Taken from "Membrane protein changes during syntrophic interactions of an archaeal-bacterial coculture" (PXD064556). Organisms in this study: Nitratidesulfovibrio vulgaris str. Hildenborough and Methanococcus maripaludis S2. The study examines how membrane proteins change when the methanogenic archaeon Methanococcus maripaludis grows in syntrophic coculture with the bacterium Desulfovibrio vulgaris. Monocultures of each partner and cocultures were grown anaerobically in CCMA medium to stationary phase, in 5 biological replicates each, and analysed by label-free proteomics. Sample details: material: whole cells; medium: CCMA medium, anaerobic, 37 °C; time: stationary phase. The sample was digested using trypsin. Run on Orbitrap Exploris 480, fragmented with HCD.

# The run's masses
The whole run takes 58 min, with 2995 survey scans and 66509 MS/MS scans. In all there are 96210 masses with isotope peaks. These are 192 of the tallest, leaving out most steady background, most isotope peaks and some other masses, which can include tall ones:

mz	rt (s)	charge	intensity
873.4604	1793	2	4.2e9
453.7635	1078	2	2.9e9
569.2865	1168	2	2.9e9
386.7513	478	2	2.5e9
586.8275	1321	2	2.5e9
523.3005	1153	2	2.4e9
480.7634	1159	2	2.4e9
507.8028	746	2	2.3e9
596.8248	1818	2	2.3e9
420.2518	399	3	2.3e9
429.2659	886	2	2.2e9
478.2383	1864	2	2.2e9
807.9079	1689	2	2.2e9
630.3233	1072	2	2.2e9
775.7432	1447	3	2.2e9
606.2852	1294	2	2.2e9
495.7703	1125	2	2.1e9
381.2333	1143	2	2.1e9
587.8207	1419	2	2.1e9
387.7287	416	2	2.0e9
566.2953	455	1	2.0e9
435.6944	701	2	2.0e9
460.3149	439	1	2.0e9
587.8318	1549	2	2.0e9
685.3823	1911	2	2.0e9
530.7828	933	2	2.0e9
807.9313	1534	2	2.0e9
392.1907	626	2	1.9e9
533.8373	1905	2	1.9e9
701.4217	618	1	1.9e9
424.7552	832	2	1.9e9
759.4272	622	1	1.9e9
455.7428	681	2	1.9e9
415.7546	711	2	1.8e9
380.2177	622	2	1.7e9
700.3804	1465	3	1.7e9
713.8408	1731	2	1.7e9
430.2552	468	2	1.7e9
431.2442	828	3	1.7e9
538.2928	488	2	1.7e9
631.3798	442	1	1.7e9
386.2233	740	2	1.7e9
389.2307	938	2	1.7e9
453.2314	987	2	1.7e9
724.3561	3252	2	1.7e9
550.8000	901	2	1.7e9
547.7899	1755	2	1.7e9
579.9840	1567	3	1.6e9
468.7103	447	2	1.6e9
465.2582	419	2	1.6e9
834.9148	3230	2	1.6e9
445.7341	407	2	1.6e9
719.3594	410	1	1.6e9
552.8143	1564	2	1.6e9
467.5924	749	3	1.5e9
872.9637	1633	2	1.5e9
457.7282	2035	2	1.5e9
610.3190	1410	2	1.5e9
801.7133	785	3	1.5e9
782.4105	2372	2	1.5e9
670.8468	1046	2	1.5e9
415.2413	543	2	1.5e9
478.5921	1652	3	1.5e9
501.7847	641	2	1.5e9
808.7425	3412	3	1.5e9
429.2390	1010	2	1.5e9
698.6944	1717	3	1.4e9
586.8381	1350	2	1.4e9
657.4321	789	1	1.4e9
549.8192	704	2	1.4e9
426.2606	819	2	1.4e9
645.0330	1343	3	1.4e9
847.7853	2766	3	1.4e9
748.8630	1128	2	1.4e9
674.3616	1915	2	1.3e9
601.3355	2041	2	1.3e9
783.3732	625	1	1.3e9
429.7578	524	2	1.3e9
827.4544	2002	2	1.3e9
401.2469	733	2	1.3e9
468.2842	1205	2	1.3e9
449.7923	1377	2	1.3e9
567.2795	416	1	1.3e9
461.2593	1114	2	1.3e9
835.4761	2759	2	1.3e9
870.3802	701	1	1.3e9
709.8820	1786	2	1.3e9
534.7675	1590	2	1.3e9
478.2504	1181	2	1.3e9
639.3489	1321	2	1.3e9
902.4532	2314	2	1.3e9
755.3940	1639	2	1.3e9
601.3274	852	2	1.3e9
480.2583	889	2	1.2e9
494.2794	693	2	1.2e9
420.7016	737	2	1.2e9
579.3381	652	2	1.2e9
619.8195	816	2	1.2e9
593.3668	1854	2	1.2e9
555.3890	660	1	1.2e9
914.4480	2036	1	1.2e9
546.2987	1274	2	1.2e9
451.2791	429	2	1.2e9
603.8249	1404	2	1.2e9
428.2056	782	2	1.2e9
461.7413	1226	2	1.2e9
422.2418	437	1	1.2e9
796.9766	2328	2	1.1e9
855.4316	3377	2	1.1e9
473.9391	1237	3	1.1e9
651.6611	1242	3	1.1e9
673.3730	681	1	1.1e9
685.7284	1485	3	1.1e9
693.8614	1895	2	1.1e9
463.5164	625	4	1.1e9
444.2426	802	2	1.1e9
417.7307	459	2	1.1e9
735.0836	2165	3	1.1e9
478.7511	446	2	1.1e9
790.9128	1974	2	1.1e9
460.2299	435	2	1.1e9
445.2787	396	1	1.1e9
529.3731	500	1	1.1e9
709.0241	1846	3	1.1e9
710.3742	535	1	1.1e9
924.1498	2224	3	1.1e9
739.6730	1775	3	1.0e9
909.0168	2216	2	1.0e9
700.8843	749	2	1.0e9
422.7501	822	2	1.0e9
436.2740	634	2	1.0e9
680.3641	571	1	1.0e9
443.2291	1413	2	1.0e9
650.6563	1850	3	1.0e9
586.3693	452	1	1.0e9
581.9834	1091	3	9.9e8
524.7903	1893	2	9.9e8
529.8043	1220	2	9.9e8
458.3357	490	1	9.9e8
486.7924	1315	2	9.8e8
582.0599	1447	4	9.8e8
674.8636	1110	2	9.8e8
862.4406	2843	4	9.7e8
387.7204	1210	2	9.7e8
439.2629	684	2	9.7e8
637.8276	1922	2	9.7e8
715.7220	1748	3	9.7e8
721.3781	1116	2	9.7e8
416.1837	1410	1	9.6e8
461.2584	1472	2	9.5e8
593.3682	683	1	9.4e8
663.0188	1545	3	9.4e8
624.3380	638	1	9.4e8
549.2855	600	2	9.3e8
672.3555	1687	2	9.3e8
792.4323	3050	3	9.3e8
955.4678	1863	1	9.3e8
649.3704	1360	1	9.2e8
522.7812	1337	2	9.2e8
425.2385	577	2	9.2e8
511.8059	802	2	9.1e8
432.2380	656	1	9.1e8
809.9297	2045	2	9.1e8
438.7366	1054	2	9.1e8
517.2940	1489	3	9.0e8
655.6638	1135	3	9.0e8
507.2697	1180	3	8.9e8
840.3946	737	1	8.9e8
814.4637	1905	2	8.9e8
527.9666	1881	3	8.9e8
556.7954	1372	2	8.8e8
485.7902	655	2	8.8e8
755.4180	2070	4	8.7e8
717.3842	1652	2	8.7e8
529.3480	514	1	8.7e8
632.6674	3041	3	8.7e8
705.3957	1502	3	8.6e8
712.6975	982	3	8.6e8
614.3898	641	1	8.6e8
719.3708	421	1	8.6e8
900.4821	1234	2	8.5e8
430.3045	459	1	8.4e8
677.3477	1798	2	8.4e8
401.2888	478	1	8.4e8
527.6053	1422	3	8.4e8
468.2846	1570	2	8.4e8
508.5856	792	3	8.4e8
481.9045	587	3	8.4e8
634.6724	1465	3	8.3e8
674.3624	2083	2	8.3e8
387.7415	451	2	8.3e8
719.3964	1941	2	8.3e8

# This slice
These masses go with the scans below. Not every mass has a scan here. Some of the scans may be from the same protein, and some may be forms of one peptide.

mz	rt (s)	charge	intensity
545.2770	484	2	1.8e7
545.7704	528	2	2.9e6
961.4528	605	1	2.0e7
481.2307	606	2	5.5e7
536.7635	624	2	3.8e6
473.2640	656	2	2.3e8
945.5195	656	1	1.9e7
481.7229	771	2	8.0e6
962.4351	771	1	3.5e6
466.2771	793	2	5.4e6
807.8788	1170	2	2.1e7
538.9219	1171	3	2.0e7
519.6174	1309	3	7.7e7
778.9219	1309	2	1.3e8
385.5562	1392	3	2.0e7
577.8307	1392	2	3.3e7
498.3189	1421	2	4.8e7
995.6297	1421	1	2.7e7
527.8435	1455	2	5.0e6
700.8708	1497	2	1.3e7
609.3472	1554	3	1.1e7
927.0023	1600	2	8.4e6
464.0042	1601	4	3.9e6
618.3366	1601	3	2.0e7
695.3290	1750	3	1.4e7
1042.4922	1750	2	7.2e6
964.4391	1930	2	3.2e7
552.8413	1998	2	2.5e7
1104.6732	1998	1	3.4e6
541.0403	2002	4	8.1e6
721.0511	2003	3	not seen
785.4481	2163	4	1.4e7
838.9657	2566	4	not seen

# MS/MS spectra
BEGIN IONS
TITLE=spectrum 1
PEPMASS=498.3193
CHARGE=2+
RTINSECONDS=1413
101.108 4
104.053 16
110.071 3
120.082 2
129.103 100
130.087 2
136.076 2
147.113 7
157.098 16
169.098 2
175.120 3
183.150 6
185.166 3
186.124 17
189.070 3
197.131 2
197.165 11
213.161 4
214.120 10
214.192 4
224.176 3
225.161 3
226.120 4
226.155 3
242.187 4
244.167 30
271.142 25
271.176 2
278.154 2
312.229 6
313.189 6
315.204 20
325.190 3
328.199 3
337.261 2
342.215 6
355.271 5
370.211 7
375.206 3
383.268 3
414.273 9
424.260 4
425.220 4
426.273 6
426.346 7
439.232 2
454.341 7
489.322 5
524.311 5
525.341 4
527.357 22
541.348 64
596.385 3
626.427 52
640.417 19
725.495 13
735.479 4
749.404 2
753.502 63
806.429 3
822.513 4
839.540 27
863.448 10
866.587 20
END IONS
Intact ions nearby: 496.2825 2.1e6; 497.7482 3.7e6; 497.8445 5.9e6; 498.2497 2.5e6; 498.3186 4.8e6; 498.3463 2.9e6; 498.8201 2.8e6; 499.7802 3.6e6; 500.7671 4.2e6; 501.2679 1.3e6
Annotated peaks:
m/z 147.113: y1
m/z 244.167: y2
m/z 315.204: y3
m/z 414.273: y4
m/z 527.357: y5
m/z 626.427: y6
m/z 725.495: y7
m/z 839.540: y8
m/z 157.098: b2
m/z 271.142: b3
m/z 370.211: b4
m/z 130.087: y1-17
m/z 226.155: y2-18
m/z 822.513: y8-17
m/z 129.103: a2
m/z 342.215: a4
m/z 169.098: AP internal
m/z 185.166: VL-28 internal
m/z 186.124: VN-28 internal
m/z 213.161: VL internal
m/z 214.120: VN internal
m/z 312.229: VVL internal
m/z 313.189: VNV internal
m/z 383.268: VLVA internal
m/z 426.273: NVVL internal
m/z 101.108: immonium K
Best match: GVNVVLVAPK
Confidence in the match: 99%
Probable second peptide in the scan: KILVPVIGR (2+, m/z 497.84): y1 175.120, b2 242.187, b3 355.271, b4 454.341, y5 541.348, y6 640.417, y7 753.502, y8 866.587

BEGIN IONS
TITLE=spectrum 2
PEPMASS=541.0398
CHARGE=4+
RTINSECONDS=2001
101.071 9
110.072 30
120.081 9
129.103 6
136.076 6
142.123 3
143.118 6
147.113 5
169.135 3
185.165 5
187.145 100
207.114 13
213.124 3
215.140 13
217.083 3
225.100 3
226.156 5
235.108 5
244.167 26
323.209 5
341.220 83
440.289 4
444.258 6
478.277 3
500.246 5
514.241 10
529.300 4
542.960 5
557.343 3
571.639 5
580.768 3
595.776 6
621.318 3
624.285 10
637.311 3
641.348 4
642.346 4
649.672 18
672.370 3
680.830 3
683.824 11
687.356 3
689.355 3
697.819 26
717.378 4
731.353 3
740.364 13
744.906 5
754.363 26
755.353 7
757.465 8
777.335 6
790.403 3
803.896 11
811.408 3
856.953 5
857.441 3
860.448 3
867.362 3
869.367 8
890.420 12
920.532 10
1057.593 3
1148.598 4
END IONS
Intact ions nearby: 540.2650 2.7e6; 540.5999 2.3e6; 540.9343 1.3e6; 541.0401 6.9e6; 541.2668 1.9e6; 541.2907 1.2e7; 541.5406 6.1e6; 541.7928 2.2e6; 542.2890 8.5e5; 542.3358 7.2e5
Annotated peaks:
m/z 147.113: y1
m/z 244.167: y2
m/z 341.220: y3
m/z 440.289: y4
m/z 757.465: y7
m/z 920.532: y8
m/z 1057.593: y9
m/z 529.300: y9^2
m/z 744.906: y13^2
m/z 856.953: y15^2
m/z 571.639: y15^3
m/z 649.672: y17^3
m/z 215.140: b2
m/z 731.353: b13^2
m/z 129.103: y1-18
m/z 226.156: y2-18
m/z 323.209: y3-18
m/z 187.145: a2
m/z 207.114: SF-28 internal
m/z 225.100: SH internal
m/z 235.108: SF internal
m/z 110.072: immonium H
m/z 120.081: immonium F
m/z 136.076: immonium Y
Best match: TLSFSHGFNIHYGFIVPPK
Confidence in the match: 99%

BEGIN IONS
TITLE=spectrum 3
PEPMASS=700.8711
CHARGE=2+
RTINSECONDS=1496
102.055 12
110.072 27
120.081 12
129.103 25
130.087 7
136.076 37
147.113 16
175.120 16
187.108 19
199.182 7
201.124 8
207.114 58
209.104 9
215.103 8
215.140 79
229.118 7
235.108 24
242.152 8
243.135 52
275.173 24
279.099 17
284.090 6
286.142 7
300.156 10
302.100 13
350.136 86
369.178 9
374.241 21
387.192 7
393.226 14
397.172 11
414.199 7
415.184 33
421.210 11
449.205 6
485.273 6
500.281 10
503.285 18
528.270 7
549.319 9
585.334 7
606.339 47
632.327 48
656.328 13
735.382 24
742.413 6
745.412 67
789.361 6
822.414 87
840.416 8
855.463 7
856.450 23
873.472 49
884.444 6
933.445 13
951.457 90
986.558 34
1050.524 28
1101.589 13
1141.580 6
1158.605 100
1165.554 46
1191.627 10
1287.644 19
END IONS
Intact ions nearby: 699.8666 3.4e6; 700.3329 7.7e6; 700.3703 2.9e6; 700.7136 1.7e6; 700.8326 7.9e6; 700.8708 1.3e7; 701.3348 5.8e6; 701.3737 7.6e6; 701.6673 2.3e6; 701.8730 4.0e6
Annotated peaks:
m/z 147.113: y1
m/z 275.173: y3
m/z 374.241: y4
m/z 503.285: y5
m/z 632.327: y6
m/z 745.412: y7
m/z 873.472: y8
m/z 986.558: y9
m/z 1101.589: y10
m/z 1158.605: y11
m/z 1287.644: y12
m/z 243.135: b2
m/z 300.156: b3
m/z 415.184: b4
m/z 528.270: b5
m/z 656.328: b6
m/z 129.103: y1-18
m/z 130.087: y1-17
m/z 201.124: y2-17
m/z 485.273: y5-18
m/z 855.463: y8-18
m/z 856.450: y8-17
m/z 1141.580: y11-17
m/z 397.172: b4-18
m/z 215.140: a2
m/z 387.192: a4
m/z 229.118: DL internal
m/z 242.152: LQ internal
m/z 284.090: EGD-18 internal
m/z 286.142: GDL internal
m/z 302.100: EGD internal
m/z 414.199: GDLQ internal
m/z 102.055: immonium E
Best match: LEGDLQIEEVGAK
Confidence in the match: 99%
Probable second peptide in the scan: AYDVESEGGVAFR (2+, m/z 700.33): y1 175.120, b2 235.108, b3 350.136, y3 393.226, b4 449.205, y5 549.319, y6 606.339, y7 735.382, y8 822.414, y9 951.457, y10 1050.524, y11 1165.554

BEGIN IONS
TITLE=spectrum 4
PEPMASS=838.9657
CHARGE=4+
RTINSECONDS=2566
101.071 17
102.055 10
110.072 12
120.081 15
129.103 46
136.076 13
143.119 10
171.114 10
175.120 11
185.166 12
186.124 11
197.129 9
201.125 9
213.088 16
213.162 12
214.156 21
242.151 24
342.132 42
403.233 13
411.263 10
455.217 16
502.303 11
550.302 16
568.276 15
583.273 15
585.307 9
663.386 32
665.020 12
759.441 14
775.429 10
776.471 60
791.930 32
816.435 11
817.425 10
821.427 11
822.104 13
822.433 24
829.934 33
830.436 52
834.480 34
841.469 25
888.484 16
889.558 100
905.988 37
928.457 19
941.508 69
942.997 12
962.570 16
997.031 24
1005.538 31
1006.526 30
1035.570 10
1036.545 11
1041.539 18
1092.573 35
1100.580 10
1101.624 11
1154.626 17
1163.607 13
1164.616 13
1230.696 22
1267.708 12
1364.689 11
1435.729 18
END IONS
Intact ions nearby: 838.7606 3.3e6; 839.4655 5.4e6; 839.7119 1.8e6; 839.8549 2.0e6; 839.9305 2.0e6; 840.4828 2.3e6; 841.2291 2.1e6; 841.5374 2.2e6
Annotated peaks:
m/z 834.480: y7
m/z 962.570: y8
m/z 791.930: y13^2
m/z 841.469: y14^2
m/z 905.988: y15^2
m/z 941.508: y16^2
m/z 1005.538: y17^2
m/z 822.104: y21^3
m/z 550.302: b5
m/z 663.386: b6
m/z 776.471: b7
m/z 889.558: b8
m/z 129.103: y1-18
m/z 186.124: y2-18
m/z 997.031: y17-17^2
m/z 213.088: PD internal
m/z 342.132: PDE internal
m/z 455.217: IPDE internal
m/z 583.273: PDELQ internal
m/z 101.071: immonium Q
m/z 102.055: immonium E
m/z 110.072: immonium H
m/z 136.076: immonium Y
m/z 822.433: y21^3 iso1
Best match: ADIIHILIPDELQAEVYESQIKPYLKEGK
Confidence in the match: 90%
Probable second peptide in the scan: QIASNAGFEGSIVVER (2+, m/z 838.93): y1 175.120, b2 242.151, y3 403.233, y4 502.303, b6 585.307, y7 759.441, y8 888.484, y10 1092.573, y11 1163.607, y13 1364.689, y14 1435.729

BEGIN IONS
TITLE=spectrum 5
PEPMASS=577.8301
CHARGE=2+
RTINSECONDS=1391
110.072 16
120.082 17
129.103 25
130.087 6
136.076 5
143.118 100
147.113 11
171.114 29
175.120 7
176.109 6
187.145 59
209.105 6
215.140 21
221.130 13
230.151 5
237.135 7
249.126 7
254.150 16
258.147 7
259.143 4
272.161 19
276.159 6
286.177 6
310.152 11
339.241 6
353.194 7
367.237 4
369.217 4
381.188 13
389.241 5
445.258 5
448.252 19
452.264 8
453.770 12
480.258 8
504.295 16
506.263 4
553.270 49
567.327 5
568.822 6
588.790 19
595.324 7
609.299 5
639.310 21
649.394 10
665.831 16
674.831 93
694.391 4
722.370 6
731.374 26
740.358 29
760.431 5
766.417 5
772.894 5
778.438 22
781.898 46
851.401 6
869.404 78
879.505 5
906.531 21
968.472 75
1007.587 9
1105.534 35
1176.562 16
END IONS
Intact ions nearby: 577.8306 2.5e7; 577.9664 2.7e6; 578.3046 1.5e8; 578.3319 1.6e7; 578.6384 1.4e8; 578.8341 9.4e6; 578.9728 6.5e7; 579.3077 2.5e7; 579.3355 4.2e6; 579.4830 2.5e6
Annotated peaks:
m/z 147.113: y1
m/z 276.159: y2
m/z 389.241: y3
m/z 649.394: y5
m/z 778.438: y6
m/z 906.531: y7
m/z 453.770: y7^2
m/z 1007.587: y8
m/z 504.295: y8^2
m/z 249.126: b2
m/z 506.263: b4
m/z 766.417: b6
m/z 879.505: b7
m/z 129.103: y1-18
m/z 130.087: y1-17
m/z 258.147: y2-18
m/z 760.431: y6-18
m/z 445.258: y7-17^2
m/z 221.130: a2
m/z 568.822: parent-18^2
m/z 120.082: immonium F
Best match: FTKEFLLEK
Confidence in the match: 99%
Probable second peptide in the scan: GITIATAHVEYETATR (3+, m/z 578.30): b2 171.114, y1 175.120, b3 272.161, y4 448.252, y6 740.358, y7 869.404, y8 968.472, y9 1105.534, y10 1176.562

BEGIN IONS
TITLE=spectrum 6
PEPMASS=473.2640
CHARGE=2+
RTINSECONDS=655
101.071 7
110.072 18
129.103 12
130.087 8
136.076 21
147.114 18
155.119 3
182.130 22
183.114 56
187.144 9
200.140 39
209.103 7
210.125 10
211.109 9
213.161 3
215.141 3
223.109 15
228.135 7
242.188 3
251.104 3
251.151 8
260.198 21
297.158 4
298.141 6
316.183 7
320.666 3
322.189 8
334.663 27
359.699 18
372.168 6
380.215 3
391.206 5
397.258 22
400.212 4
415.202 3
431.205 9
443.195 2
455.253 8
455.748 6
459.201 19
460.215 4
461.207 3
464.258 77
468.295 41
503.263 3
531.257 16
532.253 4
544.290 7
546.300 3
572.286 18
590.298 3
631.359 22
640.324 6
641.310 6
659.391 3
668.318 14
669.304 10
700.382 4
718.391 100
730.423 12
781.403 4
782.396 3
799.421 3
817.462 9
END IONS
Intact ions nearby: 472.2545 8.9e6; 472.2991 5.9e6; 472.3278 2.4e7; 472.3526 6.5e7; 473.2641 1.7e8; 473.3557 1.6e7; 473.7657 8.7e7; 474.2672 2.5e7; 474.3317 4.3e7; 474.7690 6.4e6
Annotated peaks:
m/z 147.114: y1
m/z 260.198: y2
m/z 397.258: y3
m/z 468.295: y4
m/z 631.359: y5
m/z 316.183: y5^2
m/z 718.391: y6
m/z 359.699: y6^2
m/z 817.462: y7
m/z 228.135: b2
m/z 400.212: b7^2
m/z 129.103: y1-18
m/z 130.087: y1-17
m/z 242.188: y2-18
m/z 700.382: y6-18
m/z 210.125: b2-18
m/z 211.109: b2-17
m/z 297.158: b3-18
m/z 298.141: b3-17
m/z 461.207: b4-17
m/z 531.257: b5-18
m/z 668.318: b6-18
m/z 669.304: b6-17
m/z 334.663: b6-18^2
m/z 781.403: b7-18
m/z 391.206: b7-18^2
m/z 101.071: a1
m/z 200.140: a2
m/z 464.258: parent-18^2
m/z 209.103: AH internal
m/z 223.109: SY-28 internal
m/z 251.104: SY internal
m/z 251.151: HL internal
m/z 322.189: AHL internal
m/z 372.168: YAH internal
m/z 459.201: SYAH internal
m/z 110.072: immonium H
m/z 136.076: immonium Y
Best match: QVSYAHLK
Confidence in the match: 99%

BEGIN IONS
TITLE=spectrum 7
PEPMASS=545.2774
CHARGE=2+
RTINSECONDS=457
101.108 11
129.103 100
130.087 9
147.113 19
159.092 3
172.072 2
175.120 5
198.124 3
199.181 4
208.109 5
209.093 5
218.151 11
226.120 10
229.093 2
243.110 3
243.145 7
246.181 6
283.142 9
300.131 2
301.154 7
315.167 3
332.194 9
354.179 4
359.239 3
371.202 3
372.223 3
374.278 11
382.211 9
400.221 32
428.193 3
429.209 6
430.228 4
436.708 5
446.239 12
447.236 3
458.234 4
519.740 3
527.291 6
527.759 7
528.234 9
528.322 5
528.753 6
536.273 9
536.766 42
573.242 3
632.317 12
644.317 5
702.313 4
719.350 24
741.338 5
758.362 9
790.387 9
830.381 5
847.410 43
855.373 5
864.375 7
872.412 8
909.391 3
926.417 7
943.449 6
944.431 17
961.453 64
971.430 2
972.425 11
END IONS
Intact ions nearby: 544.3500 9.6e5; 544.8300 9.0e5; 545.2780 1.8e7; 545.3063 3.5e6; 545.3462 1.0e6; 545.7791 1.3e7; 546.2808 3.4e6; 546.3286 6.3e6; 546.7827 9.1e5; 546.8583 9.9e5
Annotated peaks:
m/z 147.113: y1
m/z 218.151: y2
m/z 332.194: y3
m/z 446.239: y4
m/z 632.317: y5
m/z 719.350: y6
m/z 790.387: y7
m/z 847.410: y8
m/z 961.453: y9
m/z 243.145: b2
m/z 371.202: b4
m/z 458.234: b5
m/z 644.317: b6
m/z 758.362: b7
m/z 872.412: b8
m/z 436.708: b8^2
m/z 943.449: b9
m/z 129.103: y1-18
m/z 130.087: y1-17
m/z 315.167: y3-17
m/z 429.209: y4-17
m/z 830.381: y8-17
m/z 944.431: y9-17
m/z 226.120: b2-17
m/z 283.142: b3-17
m/z 354.179: b4-17
m/z 741.338: b7-17
m/z 855.373: b8-17
m/z 428.193: b8-17^2
m/z 926.417: b9-17
m/z 101.108: a1
m/z 536.273: parent-18^2
m/z 536.766: parent-17^2
m/z 172.072: NG internal
m/z 229.093: NN internal
m/z 243.110: NGA internal
m/z 300.131: NNA internal
m/z 159.092: immonium W
Best match: KNGASWNNAK
Confidence in the match: 99%

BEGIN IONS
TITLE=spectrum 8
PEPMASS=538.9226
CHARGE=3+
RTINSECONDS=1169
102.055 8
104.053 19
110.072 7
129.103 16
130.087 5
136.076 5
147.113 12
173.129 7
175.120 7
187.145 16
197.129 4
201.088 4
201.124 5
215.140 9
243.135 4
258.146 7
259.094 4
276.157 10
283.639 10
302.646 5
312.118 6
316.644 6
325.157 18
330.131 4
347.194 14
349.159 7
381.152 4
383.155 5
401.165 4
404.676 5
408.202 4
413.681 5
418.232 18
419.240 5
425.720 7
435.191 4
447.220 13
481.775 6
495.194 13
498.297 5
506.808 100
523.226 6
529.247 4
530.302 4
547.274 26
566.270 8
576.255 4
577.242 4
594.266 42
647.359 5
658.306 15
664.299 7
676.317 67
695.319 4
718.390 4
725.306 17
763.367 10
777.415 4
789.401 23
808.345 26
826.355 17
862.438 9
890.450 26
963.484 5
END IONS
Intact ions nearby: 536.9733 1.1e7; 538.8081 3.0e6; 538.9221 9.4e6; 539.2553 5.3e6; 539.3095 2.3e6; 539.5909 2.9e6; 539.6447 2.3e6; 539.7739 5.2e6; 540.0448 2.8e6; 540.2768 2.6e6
Annotated peaks:
m/z 147.113: y1
m/z 276.157: y2
m/z 347.194: y3
m/z 418.232: y4
m/z 547.274: y5
m/z 676.317: y6
m/z 789.401: y7
m/z 890.450: y8
m/z 381.152: b4
m/z 495.194: b5
m/z 594.266: b6
m/z 725.306: b7
m/z 826.355: b8
m/z 413.681: b8^2
m/z 129.103: y1-18
m/z 130.087: y1-17
m/z 258.146: y2-18
m/z 658.306: y6-18
m/z 576.255: b6-18
m/z 577.242: b6-17
m/z 808.345: b8-18
m/z 404.676: b8-18^2
m/z 566.270: a6
m/z 201.088: EA internal
m/z 243.135: IE internal
m/z 259.094: EE internal
m/z 312.118: EEA-18 internal
m/z 330.131: EEA internal
m/z 408.202: GHNV internal
m/z 102.055: immonium E
m/z 104.053: immonium M
m/z 110.072: immonium H
Best match: ADGHNVMTIEEAAEK
Confidence in the match: 99%
Probable second peptide in the scan: ITVVAADEMK (2+, m/z 538.79): b2 215.140, y6 664.299, y7 763.367, y8 862.438, y9 963.484

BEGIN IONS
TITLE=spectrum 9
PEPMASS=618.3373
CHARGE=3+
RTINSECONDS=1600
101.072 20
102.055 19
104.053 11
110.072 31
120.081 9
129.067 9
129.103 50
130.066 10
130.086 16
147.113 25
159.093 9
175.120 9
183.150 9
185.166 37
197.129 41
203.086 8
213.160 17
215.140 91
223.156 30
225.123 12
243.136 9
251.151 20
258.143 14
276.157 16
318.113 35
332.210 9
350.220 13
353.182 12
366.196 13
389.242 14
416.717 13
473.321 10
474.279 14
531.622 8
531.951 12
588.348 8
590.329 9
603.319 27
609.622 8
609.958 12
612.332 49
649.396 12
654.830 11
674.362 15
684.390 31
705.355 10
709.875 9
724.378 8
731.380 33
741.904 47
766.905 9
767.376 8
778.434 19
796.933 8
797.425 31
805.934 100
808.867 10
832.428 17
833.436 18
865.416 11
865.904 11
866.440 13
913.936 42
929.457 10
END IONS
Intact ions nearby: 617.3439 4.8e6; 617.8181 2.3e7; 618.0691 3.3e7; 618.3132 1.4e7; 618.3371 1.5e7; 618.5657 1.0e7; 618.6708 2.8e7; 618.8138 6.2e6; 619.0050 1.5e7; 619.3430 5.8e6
Compared with scan 5, this peptide measures about 698.34 Da heavier. The peaks in common include that scan's y1, y2, y3, y5 and y6.
Annotated peaks:
m/z 147.113: y1
m/z 276.157: y2
m/z 389.242: y3
m/z 649.396: y5
m/z 778.434: y6
m/z 684.390: y11^2
m/z 741.904: y12^2
m/z 805.934: y13^2
m/z 243.136: b2
m/z 129.103: y1-18
m/z 130.086: y1-17
m/z 258.143: y2-18
m/z 796.933: y13-18^2
m/z 797.425: y13-17^2
m/z 225.123: b2-18
m/z 353.182: b3-18
m/z 929.457: b8-18
m/z 102.055: a1
m/z 215.140: a2
m/z 612.332: parent-18^3
m/z 101.072: immonium Q
m/z 120.081: immonium F
Best match: EIQDGRFTKEFLLEK
Confidence in the match: 99%
Probable second peptide in the scan: HIVWWTLKDEAEGATGAENGRK (4+, m/z 617.82): b2 251.151, b3 350.220, y4 474.279, y5 603.319, y6 674.362, y7 731.380, y8 832.428

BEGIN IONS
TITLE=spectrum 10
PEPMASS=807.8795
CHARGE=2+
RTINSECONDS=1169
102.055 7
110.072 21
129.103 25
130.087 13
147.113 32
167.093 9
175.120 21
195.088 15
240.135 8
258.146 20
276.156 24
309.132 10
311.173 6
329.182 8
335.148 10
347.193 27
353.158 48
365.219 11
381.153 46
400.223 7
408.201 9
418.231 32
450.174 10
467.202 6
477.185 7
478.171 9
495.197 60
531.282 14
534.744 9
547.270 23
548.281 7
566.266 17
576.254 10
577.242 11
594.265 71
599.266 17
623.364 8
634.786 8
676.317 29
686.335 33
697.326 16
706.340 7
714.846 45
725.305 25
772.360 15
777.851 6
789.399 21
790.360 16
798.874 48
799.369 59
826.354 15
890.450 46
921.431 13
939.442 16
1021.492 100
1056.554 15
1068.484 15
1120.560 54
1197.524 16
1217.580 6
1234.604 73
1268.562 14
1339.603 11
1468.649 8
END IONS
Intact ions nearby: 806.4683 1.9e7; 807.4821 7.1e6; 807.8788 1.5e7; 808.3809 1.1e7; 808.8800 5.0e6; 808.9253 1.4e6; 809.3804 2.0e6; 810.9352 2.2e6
The same neutral mass as scan 8, at another charge and at about the same time. Recurring here: that scan's y1, y2, y3, y4, y5, y6, y7 and y8.
Annotated peaks:
m/z 147.113: y1
m/z 276.156: y2
m/z 347.193: y3
m/z 418.231: y4
m/z 547.270: y5
m/z 676.317: y6
m/z 789.399: y7
m/z 890.450: y8
m/z 1021.492: y9
m/z 1120.560: y10
m/z 1234.604: y11
m/z 686.335: y12^2
m/z 714.846: y13^2
m/z 772.360: y14^2
m/z 381.153: b4
m/z 495.197: b5
m/z 594.265: b6
m/z 725.305: b7
m/z 826.354: b8
m/z 939.442: b9
m/z 1068.484: b10
m/z 534.744: b10^2
m/z 1197.524: b11
m/z 599.266: b11^2
m/z 1268.562: b12
m/z 634.786: b12^2
m/z 1339.603: b13
m/z 1468.649: b14
m/z 129.103: y1-18
m/z 130.087: y1-17
m/z 258.146: y2-18
m/z 329.182: y3-18
m/z 400.223: y4-18
m/z 1217.580: y11-17
m/z 477.185: b5-18
m/z 478.171: b5-17
m/z 576.254: b6-18
m/z 577.242: b6-17
m/z 921.431: b9-18
m/z 353.158: a4
m/z 467.202: a5
m/z 566.266: a6
m/z 798.874: parent-18^2
m/z 799.369: parent-17^2
m/z 167.093: GH-28 internal
m/z 195.088: GH internal
m/z 309.132: GHN internal
m/z 408.201: GHNV internal
m/z 102.055: immonium E
m/z 110.072: immonium H
Best match: ADGHNVMTIEEAAEK
Confidence in the match: 99%

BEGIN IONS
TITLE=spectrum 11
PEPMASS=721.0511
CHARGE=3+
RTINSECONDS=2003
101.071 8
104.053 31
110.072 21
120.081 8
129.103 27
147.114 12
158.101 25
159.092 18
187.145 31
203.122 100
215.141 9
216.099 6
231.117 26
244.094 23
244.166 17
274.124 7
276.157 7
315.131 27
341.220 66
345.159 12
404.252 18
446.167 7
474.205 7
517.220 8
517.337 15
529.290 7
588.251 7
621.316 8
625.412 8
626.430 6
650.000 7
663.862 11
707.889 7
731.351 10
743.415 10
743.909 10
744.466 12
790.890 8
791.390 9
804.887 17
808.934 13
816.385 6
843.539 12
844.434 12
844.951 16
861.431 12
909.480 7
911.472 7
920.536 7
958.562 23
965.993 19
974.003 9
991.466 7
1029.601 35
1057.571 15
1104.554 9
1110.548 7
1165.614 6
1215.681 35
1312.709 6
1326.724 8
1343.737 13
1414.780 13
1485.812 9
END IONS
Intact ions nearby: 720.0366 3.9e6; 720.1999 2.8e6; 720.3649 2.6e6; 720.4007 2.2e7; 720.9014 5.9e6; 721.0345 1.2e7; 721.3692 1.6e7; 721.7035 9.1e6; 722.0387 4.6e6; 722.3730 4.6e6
The same neutral mass as scan 2, at another charge and at about the same time. Shared peaks include scan 2's b2, b13^2, y1, y2, y3 and y8.
Annotated peaks:
m/z 147.114: y1
m/z 244.166: y2
m/z 341.220: y3
m/z 920.536: y8
m/z 974.003: y17^2
m/z 215.141: b2
m/z 991.466: b9
m/z 1104.554: b10
m/z 621.316: b11^2
m/z 731.351: b13^2
m/z 804.887: b14^2
m/z 861.431: b15^2
m/z 129.103: y1-18
m/z 707.889: y12-17^2
m/z 187.145: a2
m/z 110.072: immonium H
m/z 120.081: immonium F
Best match: TLSFSHGFNIHYGFIVPPK
Confidence in the match: 99%
Probable second peptide in the scan: MVNEAMAAQWADVNIIKEK (3+, m/z 721.04): b2 231.117, y2 276.157, b3 345.159, y3 404.252, b4 474.205, y4 517.337, y6 744.466, y7 843.539, y8 958.562, y9 1029.601, y10 1215.681, y11 1343.737, y12 1414.780, y13 1485.812

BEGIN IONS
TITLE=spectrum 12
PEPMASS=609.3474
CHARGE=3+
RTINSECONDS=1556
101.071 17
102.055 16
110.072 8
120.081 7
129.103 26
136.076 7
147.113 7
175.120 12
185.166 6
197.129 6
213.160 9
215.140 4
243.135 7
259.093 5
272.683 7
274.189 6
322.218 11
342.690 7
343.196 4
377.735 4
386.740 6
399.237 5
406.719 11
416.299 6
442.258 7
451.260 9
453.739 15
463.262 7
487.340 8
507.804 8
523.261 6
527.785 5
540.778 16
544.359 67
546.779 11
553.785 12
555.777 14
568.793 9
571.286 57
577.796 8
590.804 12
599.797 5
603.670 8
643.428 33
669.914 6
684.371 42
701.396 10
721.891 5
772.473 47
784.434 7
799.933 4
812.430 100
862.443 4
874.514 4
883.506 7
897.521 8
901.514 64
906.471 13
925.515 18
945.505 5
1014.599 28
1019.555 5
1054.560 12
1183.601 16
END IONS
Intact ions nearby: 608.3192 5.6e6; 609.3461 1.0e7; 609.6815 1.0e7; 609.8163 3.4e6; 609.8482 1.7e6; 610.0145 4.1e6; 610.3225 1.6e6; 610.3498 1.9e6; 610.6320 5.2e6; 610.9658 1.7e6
Annotated peaks:
m/z 175.120: y1
m/z 416.299: y3
m/z 487.340: y4
m/z 544.359: y5
m/z 272.683: y5^2
m/z 643.428: y6
m/z 322.218: y6^2
m/z 772.473: y7
m/z 386.740: y7^2
m/z 901.514: y8
m/z 451.260: y8^2
m/z 1014.599: y9
m/z 507.804: y9^2
m/z 399.237: b3
m/z 571.286: b5
m/z 684.371: b6
m/z 342.690: b6^2
m/z 812.430: b7
m/z 406.719: b7^2
m/z 925.515: b8
m/z 463.262: b8^2
m/z 1054.560: b9
m/z 527.785: b9^2
m/z 1183.601: b10
m/z 377.735: y7-18^2
m/z 883.506: y8-18
m/z 442.258: y8-18^2
m/z 784.434: a7
m/z 897.521: a8
m/z 603.670: parent-17^3
m/z 215.140: LE-28 internal
m/z 243.135: LE internal
m/z 259.093: EE internal
m/z 101.071: immonium Q
m/z 102.055: immonium E
Best match: RLEGDLQIEEVGAKLR
Confidence in the match: 99%

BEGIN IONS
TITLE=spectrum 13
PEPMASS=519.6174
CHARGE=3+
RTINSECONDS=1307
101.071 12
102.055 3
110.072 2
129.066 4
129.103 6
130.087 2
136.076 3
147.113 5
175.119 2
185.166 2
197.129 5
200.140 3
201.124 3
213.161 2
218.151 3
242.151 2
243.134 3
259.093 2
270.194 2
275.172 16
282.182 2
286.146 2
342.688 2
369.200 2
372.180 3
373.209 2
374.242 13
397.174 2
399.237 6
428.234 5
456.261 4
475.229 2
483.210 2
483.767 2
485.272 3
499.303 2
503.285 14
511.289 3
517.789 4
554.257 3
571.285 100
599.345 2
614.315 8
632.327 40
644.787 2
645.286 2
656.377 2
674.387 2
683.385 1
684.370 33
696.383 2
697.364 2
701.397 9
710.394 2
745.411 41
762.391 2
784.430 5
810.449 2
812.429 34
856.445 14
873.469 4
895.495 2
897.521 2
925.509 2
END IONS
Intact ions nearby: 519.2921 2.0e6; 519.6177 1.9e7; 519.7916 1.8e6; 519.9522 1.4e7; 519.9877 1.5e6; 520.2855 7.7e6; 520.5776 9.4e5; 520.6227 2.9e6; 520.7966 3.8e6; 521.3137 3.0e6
Relative to scan 3, this peptide measures about 156.10 Da heavier. The peaks in common include scan 3's y1, y3, y4, y5, y6, y7 and y8. Moved by the same mass: that scan's b2 to 399.237 (b3 here), b3 to 456.261 (b4 here), b4 to 571.285 (b5 here), b5 to 684.370 (b6 here), b6 to 812.429 (b7 here).
Annotated peaks:
m/z 147.113: y1
m/z 218.151: y2
m/z 275.172: y3
m/z 374.242: y4
m/z 503.285: y5
m/z 632.327: y6
m/z 745.411: y7
m/z 373.209: y7^2
m/z 873.469: y8
m/z 270.194: b2
m/z 399.237: b3
m/z 456.261: b4
m/z 571.285: b5
m/z 286.146: b5^2
m/z 684.370: b6
m/z 342.688: b6^2
m/z 812.429: b7
m/z 925.509: b8
m/z 129.103: y1-18
m/z 130.087: y1-17
m/z 200.140: y2-18
m/z 201.124: y2-17
m/z 485.272: y5-18
m/z 614.315: y6-18
m/z 856.445: y8-17
m/z 428.234: y8-18^2
m/z 554.257: b5-17
m/z 656.377: a6
m/z 784.430: a7
m/z 897.521: a8
m/z 129.066: GA internal
m/z 242.151: LQ internal
m/z 243.134: LE internal
m/z 259.093: EE internal
m/z 372.180: IEE internal
m/z 101.071: immonium Q
m/z 102.055: immonium E
Best match: RLEGDLQIEEVGAK
Confidence in the match: 99%

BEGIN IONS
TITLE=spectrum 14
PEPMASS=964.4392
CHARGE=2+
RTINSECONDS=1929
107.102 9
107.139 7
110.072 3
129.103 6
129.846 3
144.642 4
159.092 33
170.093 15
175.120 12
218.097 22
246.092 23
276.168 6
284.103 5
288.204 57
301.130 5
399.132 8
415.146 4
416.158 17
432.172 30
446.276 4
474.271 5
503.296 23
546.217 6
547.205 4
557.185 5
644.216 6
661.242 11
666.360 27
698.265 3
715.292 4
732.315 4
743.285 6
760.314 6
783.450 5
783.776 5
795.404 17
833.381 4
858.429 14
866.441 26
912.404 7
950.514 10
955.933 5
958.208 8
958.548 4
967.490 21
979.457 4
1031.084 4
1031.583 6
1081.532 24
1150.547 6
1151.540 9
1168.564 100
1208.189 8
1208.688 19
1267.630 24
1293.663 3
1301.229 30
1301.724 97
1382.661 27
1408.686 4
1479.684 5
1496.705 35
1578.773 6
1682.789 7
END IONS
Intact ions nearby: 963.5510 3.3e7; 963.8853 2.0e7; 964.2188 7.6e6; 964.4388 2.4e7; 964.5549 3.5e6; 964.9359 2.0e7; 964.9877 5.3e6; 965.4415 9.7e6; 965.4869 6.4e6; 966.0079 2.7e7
Annotated peaks:
m/z 175.120: y1
m/z 276.168: y2
m/z 446.276: y4
m/z 503.296: y5
m/z 666.360: y6
m/z 795.404: y7
m/z 866.441: y8
m/z 967.490: y9
m/z 1081.532: y10
m/z 1168.564: y11
m/z 1267.630: y12
m/z 1382.661: y13
m/z 1496.705: y14
m/z 1682.789: y15
m/z 246.092: b2
m/z 432.172: b3
m/z 546.217: b4
m/z 661.242: b5
m/z 760.314: b6
m/z 1150.547: y11-18
m/z 1151.540: y11-17
m/z 1479.684: y14-17
m/z 833.381: y15-17^2
m/z 415.146: b3-17
m/z 644.216: b5-17
m/z 743.285: b6-17
m/z 218.097: a2
m/z 732.315: a6
m/z 955.933: parent-17^2
m/z 301.130: WN internal
m/z 416.158: WND internal
m/z 159.092: immonium W
Best match: NMWNDVSNTAEYGGLTR
Confidence in the match: 99%

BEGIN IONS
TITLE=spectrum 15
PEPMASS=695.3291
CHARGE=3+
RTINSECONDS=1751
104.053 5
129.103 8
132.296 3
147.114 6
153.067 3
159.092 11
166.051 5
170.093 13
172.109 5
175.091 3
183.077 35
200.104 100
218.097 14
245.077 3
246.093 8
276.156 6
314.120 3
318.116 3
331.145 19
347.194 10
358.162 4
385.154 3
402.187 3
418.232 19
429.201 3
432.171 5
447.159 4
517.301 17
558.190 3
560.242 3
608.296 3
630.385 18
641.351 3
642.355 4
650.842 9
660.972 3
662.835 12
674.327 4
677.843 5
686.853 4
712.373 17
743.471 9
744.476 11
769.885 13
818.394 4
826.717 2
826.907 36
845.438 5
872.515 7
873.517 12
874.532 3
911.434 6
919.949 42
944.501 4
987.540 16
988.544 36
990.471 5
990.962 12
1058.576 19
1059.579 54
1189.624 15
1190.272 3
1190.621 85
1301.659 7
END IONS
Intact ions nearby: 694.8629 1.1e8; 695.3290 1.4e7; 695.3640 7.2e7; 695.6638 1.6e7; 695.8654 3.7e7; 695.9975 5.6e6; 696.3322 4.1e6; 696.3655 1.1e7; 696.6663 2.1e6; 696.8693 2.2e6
Annotated peaks:
m/z 662.835: y12^2
m/z 712.373: y13^2
m/z 769.885: y14^2
m/z 826.907: y15^2
m/z 919.949: y16^2
m/z 246.093: b2
m/z 432.171: b3
m/z 818.394: y15-17^2
m/z 911.434: y16-17^2
m/z 218.097: a2
m/z 104.053: immonium M
m/z 159.092: immonium W
Best match: NMWNDVSNTAEYGGLTRR
Confidence in the match: 90%
Probable second peptide in the scan: AQMADEIIVAAEK (2+, m/z 694.86): y1 147.114, b2 200.104, y2 276.156, b3 331.145, y3 347.194, y4 418.232, y5 517.301, y6 630.385, y7 743.471, y8 872.515, y9 987.540, y10 1058.576, y11 1189.624

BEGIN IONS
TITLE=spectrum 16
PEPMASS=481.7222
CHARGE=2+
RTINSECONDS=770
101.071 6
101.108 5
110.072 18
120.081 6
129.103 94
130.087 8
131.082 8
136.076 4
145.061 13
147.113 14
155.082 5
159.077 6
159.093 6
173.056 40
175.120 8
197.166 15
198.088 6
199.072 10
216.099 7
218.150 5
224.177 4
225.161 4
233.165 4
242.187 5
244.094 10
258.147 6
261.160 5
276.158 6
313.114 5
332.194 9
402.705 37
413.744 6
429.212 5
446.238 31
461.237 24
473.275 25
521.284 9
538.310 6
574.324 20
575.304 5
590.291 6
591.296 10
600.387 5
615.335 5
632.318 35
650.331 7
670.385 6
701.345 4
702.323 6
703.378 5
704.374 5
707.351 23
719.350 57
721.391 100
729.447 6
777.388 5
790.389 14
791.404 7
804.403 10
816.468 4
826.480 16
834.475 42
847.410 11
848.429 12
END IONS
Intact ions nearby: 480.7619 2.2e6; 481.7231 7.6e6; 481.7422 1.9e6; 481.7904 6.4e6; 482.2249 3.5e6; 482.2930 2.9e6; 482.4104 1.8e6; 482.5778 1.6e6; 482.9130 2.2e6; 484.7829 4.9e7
Compared with scan 7, the neutral mass is about 127.11 Da lighter. The peaks in common include that scan's y1, y2, y3, y4, y5, y6, y7 and y8. Shifted by that mass: scan 7's b4 to 244.094 (b3 here).
Annotated peaks:
m/z 147.113: y1
m/z 218.150: y2
m/z 332.194: y3
m/z 446.238: y4
m/z 632.318: y5
m/z 719.350: y6
m/z 790.389: y7
m/z 847.410: y8
m/z 173.056: b2
m/z 244.094: b3
m/z 129.103: y1-18
m/z 130.087: y1-17
m/z 429.212: y4-17
m/z 701.345: y6-18
m/z 702.323: y6-17
m/z 313.114: b4-18
m/z 145.061: a2
m/z 216.099: a3
m/z 101.108: immonium K
m/z 159.093: immonium W
Best match: N[Deamidated]GASWNNAK
Confidence in the match: 99%

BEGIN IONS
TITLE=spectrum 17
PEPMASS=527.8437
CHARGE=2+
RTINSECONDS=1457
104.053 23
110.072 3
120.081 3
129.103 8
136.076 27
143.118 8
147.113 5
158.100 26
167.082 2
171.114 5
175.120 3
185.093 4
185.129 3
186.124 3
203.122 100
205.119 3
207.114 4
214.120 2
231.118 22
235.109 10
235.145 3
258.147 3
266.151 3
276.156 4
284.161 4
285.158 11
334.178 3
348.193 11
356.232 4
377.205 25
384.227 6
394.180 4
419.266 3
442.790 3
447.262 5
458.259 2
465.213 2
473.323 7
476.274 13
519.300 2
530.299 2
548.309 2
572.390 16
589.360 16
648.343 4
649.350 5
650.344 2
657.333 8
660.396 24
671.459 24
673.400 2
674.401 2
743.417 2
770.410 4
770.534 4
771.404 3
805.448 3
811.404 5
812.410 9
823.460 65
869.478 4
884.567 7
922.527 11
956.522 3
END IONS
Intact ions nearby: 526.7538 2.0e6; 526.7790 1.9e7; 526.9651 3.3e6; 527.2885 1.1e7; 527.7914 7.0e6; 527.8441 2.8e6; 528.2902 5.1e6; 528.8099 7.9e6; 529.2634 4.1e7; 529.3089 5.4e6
Annotated peaks:
m/z 147.113: y1
m/z 473.323: y4
m/z 572.390: y5
m/z 671.459: y6
m/z 770.534: y7
m/z 884.567: y8
m/z 442.790: y8^2
m/z 171.114: b2
m/z 285.158: b3
m/z 384.227: b4
m/z 129.103: y1-18
m/z 143.118: a2
m/z 356.232: a4
Best match: GLNVVVGLRK
Confidence in the match: 99%

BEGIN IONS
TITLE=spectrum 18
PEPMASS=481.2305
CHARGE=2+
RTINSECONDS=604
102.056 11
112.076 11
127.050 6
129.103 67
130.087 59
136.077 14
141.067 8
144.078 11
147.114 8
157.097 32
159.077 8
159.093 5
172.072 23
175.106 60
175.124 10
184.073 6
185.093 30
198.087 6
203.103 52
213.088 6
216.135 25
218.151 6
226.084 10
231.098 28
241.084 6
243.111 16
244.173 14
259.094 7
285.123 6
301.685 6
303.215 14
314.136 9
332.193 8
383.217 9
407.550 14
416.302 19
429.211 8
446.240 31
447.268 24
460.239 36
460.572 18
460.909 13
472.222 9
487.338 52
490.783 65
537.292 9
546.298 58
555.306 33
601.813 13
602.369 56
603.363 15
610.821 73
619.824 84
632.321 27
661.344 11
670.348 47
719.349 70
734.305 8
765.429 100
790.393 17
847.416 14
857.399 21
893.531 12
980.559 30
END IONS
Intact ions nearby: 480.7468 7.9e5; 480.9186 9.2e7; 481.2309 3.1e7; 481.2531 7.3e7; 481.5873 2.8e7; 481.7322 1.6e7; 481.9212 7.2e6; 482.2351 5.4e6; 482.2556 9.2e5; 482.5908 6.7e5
Against scan 16, the neutral mass is about 0.98 Da lighter. Recurring here: scan 16's y1, y2, y3, y4, y5, y6, y7 and y8. Moved by the same mass: scan 16's b2 to 172.072, b3 to 243.111.
Annotated peaks:
m/z 147.114: y1
m/z 218.151: y2
m/z 332.193: y3
m/z 446.240: y4
m/z 632.321: y5
m/z 719.349: y6
m/z 790.393: y7
m/z 847.416: y8
m/z 172.072: b2
m/z 243.111: b3
m/z 129.103: y1-18
m/z 130.087: y1-17
m/z 429.211: y4-17
m/z 226.084: b3-17
m/z 144.078: a2
m/z 472.222: parent-18^2
m/z 159.093: immonium W
Best match: NGASWNNAK
Confidence in the match: 99%

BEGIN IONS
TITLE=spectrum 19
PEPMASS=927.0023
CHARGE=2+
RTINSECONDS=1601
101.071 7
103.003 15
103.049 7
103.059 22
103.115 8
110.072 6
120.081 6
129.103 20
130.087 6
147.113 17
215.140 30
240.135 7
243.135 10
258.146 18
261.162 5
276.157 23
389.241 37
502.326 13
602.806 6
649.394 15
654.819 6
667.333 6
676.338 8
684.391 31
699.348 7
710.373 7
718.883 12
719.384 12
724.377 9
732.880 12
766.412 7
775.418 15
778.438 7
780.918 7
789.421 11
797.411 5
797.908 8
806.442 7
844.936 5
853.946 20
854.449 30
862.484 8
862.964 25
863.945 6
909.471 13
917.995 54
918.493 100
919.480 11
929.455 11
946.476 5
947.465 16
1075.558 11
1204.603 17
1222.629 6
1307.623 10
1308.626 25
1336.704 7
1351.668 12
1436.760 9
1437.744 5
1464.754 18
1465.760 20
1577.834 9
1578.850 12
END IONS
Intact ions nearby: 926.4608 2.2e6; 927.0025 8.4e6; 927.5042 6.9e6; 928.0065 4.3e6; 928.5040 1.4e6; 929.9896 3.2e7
Same neutral mass as scan 9, at another charge and at about the same time. Shared peaks include scan 9's b2, y1, y2, y3, y5, y6 and y11^2.
Annotated peaks:
m/z 147.113: y1
m/z 276.157: y2
m/z 389.241: y3
m/z 502.326: y4
m/z 649.394: y5
m/z 778.438: y6
m/z 684.391: y11^2
m/z 862.484: y14^2
m/z 243.135: b2
m/z 699.348: b6
m/z 947.465: b8
m/z 1075.558: b9
m/z 1204.603: b10
m/z 602.806: b10^2
m/z 1351.668: b11
m/z 676.338: b11^2
m/z 1464.754: b12
m/z 732.880: b12^2
m/z 1577.834: b13
m/z 789.421: b13^2
m/z 853.946: b14^2
m/z 129.103: y1-18
m/z 130.087: y1-17
m/z 258.146: y2-18
m/z 929.455: b8-18
m/z 667.333: b11-18^2
m/z 844.936: b14-18^2
m/z 215.140: a2
m/z 1436.760: a12
m/z 917.995: parent-18^2
m/z 918.493: parent-17^2
m/z 261.162: FL internal
m/z 101.071: immonium Q
m/z 120.081: immonium F
m/z 854.449: b14^2 iso1
m/z 1465.760: b12 iso1
m/z 1578.850: b13 iso1
Best match: EIQDGRFTKEFLLEK
Confidence in the match: 99%

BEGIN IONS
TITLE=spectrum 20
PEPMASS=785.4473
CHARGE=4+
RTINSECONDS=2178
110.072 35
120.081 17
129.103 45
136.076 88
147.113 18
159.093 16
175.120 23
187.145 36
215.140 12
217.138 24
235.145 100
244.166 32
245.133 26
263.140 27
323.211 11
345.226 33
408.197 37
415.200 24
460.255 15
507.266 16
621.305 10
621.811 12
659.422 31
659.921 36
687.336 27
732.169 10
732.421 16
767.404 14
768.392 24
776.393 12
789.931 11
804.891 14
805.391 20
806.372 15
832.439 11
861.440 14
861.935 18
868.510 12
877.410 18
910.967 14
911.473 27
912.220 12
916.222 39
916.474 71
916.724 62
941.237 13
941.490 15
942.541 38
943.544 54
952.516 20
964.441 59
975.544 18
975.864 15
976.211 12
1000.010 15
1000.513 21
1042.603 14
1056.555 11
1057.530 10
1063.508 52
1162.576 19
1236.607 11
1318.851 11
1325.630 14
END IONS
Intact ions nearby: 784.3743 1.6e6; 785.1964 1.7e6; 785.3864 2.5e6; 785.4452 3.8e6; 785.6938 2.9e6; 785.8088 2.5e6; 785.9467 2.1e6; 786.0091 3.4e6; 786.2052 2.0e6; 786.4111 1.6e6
Annotated peaks:
m/z 147.113: y1
m/z 244.166: y2
m/z 659.422: y13^2
m/z 215.140: b2
m/z 877.410: b8
m/z 621.305: b11^2
m/z 804.891: b14^2
m/z 861.440: b15^2
m/z 910.967: b16^2
m/z 129.103: y1-18
m/z 187.145: a2
m/z 323.211: PPK internal
m/z 110.072: immonium H
m/z 120.081: immonium F
m/z 136.076: immonium Y
m/z 621.811: b11^2 iso1
m/z 659.921: y13^2 iso1
m/z 805.391: b14^2 iso1
m/z 861.935: b15^2 iso1
m/z 911.473: b16^2 iso1
Best match: TLSFSHGFNIHYGFIVPPKGVNVVLVAPK picked at isotope +1
Confidence in the match: 75%

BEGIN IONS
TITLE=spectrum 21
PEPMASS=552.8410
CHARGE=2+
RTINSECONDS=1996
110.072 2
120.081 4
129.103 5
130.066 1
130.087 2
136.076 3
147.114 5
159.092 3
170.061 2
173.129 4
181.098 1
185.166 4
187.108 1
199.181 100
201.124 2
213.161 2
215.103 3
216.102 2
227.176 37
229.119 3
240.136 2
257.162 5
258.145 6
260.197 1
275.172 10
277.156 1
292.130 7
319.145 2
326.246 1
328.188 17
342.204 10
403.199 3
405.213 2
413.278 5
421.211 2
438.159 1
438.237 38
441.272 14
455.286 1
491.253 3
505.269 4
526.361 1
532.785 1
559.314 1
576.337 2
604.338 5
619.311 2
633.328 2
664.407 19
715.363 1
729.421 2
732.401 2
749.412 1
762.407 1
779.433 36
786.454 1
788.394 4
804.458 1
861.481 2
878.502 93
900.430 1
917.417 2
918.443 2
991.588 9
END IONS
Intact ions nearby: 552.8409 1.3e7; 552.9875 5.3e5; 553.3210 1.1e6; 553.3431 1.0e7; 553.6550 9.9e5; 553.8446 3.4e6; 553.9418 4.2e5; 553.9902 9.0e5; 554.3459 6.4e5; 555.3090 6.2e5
Annotated peaks:
m/z 147.114: y1
m/z 275.172: y2
m/z 438.237: y3
m/z 664.407: y5
m/z 779.433: y6
m/z 878.502: y7
m/z 991.588: y8
m/z 227.176: b2
m/z 326.246: b3
m/z 441.272: b4
m/z 129.103: y1-18
m/z 130.087: y1-17
m/z 257.162: y2-18
m/z 258.145: y2-17
m/z 421.211: y3-17
m/z 762.407: y6-17
m/z 861.481: y7-17
m/z 199.181: a2
m/z 413.278: a4
m/z 185.166: IV-28 internal
m/z 187.108: VD-28 internal
m/z 201.124: DL-28 internal
m/z 213.161: IV internal
m/z 215.103: VD internal
m/z 229.119: DL internal
m/z 277.156: IY internal
m/z 292.130: YQ internal
m/z 328.188: IVD internal
m/z 342.204: DLI internal
m/z 405.213: IYQ internal
m/z 505.269: DLIY internal
m/z 136.076: immonium Y
Best match: LIVDLIYQK
Confidence in the match: 99%

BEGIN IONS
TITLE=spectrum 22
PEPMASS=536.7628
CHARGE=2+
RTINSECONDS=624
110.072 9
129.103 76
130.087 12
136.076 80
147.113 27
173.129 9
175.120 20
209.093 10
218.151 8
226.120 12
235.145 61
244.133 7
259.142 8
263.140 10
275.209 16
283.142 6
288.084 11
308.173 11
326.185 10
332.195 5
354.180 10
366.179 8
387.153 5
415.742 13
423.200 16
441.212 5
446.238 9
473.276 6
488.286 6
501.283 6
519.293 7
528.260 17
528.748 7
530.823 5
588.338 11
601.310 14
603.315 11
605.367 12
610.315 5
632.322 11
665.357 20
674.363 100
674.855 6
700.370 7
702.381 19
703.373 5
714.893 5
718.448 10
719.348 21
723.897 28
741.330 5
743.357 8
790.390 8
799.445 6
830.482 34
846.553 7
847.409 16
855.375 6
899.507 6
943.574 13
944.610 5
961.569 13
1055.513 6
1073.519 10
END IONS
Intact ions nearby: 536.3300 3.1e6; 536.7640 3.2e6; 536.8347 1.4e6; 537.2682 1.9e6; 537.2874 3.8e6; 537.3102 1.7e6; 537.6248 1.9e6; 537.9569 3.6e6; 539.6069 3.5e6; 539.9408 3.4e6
Compared with scan 7, this peptide measures about 17.03 Da lighter. The peaks in common include that scan's y1, y2, y3, y4, y5, y6, y7 and y8. Shifted by that mass: that scan's b2 to 226.120, b4 to 354.180, b5 to 441.212, b7 to 741.330, b8 to 855.375.
Annotated peaks:
m/z 147.113: y1
m/z 218.151: y2
m/z 332.195: y3
m/z 446.238: y4
m/z 632.322: y5
m/z 719.348: y6
m/z 790.390: y7
m/z 847.409: y8
m/z 226.120: b2
m/z 283.142: b3
m/z 354.180: b4
m/z 441.212: b5
m/z 741.330: b7
m/z 855.375: b8
m/z 129.103: y1-18
m/z 130.087: y1-17
m/z 209.093: b2-17
m/z 423.200: b5-18
m/z 326.185: a4
Best match: KN[Ammonia-loss]GASWNNAK
Confidence in the match: 75%

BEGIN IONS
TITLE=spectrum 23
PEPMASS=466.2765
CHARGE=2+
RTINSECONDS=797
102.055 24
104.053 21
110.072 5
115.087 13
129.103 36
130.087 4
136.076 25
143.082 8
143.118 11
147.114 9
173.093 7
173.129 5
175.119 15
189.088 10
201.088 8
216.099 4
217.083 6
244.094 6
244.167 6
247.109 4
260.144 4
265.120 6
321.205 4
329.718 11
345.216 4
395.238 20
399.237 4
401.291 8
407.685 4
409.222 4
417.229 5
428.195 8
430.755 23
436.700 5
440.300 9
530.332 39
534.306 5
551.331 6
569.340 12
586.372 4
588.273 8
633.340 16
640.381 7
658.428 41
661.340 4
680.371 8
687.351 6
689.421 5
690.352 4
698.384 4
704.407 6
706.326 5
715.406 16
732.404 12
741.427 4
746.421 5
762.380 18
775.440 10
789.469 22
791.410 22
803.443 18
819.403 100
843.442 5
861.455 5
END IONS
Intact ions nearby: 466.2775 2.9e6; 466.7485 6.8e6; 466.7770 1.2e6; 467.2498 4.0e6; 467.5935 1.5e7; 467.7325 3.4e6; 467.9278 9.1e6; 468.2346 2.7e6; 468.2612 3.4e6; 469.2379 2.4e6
Annotated peaks:
m/z 175.119: y1
m/z 401.291: y3
m/z 530.332: y4
m/z 658.428: y5
m/z 329.718: y5^2
m/z 789.469: y6
m/z 395.238: y6^2
m/z 430.755: y7^2
m/z 143.082: b2
m/z 321.205: y5-17^2
m/z 115.087: a2
m/z 102.055: immonium E
m/z 104.053: immonium M
Best match: AAMKEILR
Confidence in the match: 99%

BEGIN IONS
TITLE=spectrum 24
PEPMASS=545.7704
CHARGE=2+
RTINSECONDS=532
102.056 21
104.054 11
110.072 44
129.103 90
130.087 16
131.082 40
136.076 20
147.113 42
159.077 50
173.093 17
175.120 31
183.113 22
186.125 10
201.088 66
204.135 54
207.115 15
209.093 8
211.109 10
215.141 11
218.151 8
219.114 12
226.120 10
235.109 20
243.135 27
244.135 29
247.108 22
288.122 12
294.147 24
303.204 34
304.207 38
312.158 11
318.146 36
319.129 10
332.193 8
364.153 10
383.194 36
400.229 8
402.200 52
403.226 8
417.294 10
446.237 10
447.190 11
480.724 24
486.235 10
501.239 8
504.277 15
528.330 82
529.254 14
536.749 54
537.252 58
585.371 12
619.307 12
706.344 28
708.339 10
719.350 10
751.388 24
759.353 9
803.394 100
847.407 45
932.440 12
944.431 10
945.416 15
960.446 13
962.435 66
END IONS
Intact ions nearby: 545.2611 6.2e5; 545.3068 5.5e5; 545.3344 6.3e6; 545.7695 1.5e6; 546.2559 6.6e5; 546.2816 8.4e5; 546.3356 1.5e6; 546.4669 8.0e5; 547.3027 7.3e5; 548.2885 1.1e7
Against scan 7, this peptide measures about 0.99 Da heavier. The peaks in common include scan 7's y1, y2, y3, y4, y6 and y8. Shifted by that mass: that scan's b7 to 759.353, b9 to 944.431, y9 to 962.435.
Annotated peaks:
m/z 147.113: y1
m/z 218.151: y2
m/z 332.193: y3
m/z 446.237: y4
m/z 719.350: y6
m/z 847.407: y8
m/z 962.435: y9
m/z 759.353: b7
m/z 944.431: b9
m/z 129.103: y1-18
m/z 130.087: y1-17
m/z 945.416: y9-17
m/z 226.120: b2-18
m/z 537.252: parent-17^2
Best match: KN[Deamidated]GASWNNAK
Confidence in the match: 99%

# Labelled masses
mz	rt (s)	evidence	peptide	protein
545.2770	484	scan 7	KNGASWNNAK	ilvC
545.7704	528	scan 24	KN[Deamidated]GASWNNAK	ilvC
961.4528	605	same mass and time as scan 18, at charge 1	NGASWNNAK	ilvC
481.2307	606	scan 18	NGASWNNAK	ilvC
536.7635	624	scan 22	KN[Ammonia-loss]GASWNNAK (uncertain)	ilvC, if the peptide is right
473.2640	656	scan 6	QVSYAHLK	ilvC
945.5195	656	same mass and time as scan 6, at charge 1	QVSYAHLK	ilvC
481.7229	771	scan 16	N[Deamidated]GASWNNAK	ilvC
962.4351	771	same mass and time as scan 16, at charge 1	N[Deamidated]GASWNNAK	ilvC
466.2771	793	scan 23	AAMKEILR	ilvC
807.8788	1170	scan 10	ADGHNVMTIEEAAEK	ilvC
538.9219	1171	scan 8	ADGHNVMTIEEAAEK	ilvC
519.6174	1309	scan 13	RLEGDLQIEEVGAK	ilvC
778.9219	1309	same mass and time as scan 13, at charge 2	RLEGDLQIEEVGAK	ilvC
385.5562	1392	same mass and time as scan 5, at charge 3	FTKEFLLEK	ilvC
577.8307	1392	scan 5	FTKEFLLEK	ilvC
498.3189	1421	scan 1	GVNVVLVAPK	ilvC
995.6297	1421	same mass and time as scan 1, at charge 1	GVNVVLVAPK	ilvC
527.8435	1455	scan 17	GLNVVVGLRK	ilvC
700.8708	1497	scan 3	LEGDLQIEEVGAK	ilvC
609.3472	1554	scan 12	RLEGDLQIEEVGAKLR	ilvC
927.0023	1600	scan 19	EIQDGRFTKEFLLEK	ilvC
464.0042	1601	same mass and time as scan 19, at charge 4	EIQDGRFTKEFLLEK	ilvC
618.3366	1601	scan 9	EIQDGRFTKEFLLEK	ilvC
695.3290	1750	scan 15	NMWNDVSNTAEYGGLTRR	ilvC
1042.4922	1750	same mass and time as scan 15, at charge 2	NMWNDVSNTAEYGGLTRR	ilvC
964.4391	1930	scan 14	NMWNDVSNTAEYGGLTR	ilvC
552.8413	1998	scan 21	LIVDLIYQK	ilvC
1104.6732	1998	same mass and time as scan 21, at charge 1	LIVDLIYQK	ilvC
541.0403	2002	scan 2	TLSFSHGFNIHYGFIVPPK	ilvC
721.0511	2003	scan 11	TLSFSHGFNIHYGFIVPPK	ilvC
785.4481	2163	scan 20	TLSFSHGFNIHYGFIVPPKGVNVVLVAPK picked at isotope +1 (uncertain)	ilvC, if the peptide is right
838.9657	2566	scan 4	ADIIHILIPDELQAEVYESQIKPYLKEGK	ilvC

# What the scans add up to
- Scans 1, 2, 3, 4, 5, 6, 7, 8, 9, 10, 11, 12, 13, 14, 15, 16, 17, 18, 19, 21, 23 and 24: 17 peptides of Ketol-acid reductoisomerase (NADP(+)) (ilvC, Q6LZH4, Methanococcus maripaludis). These scans cover residues 39-130, 233-241, 245-262, 272-302 and 306-321 of its 330 residues. Scans 20 and 22 may belong here too.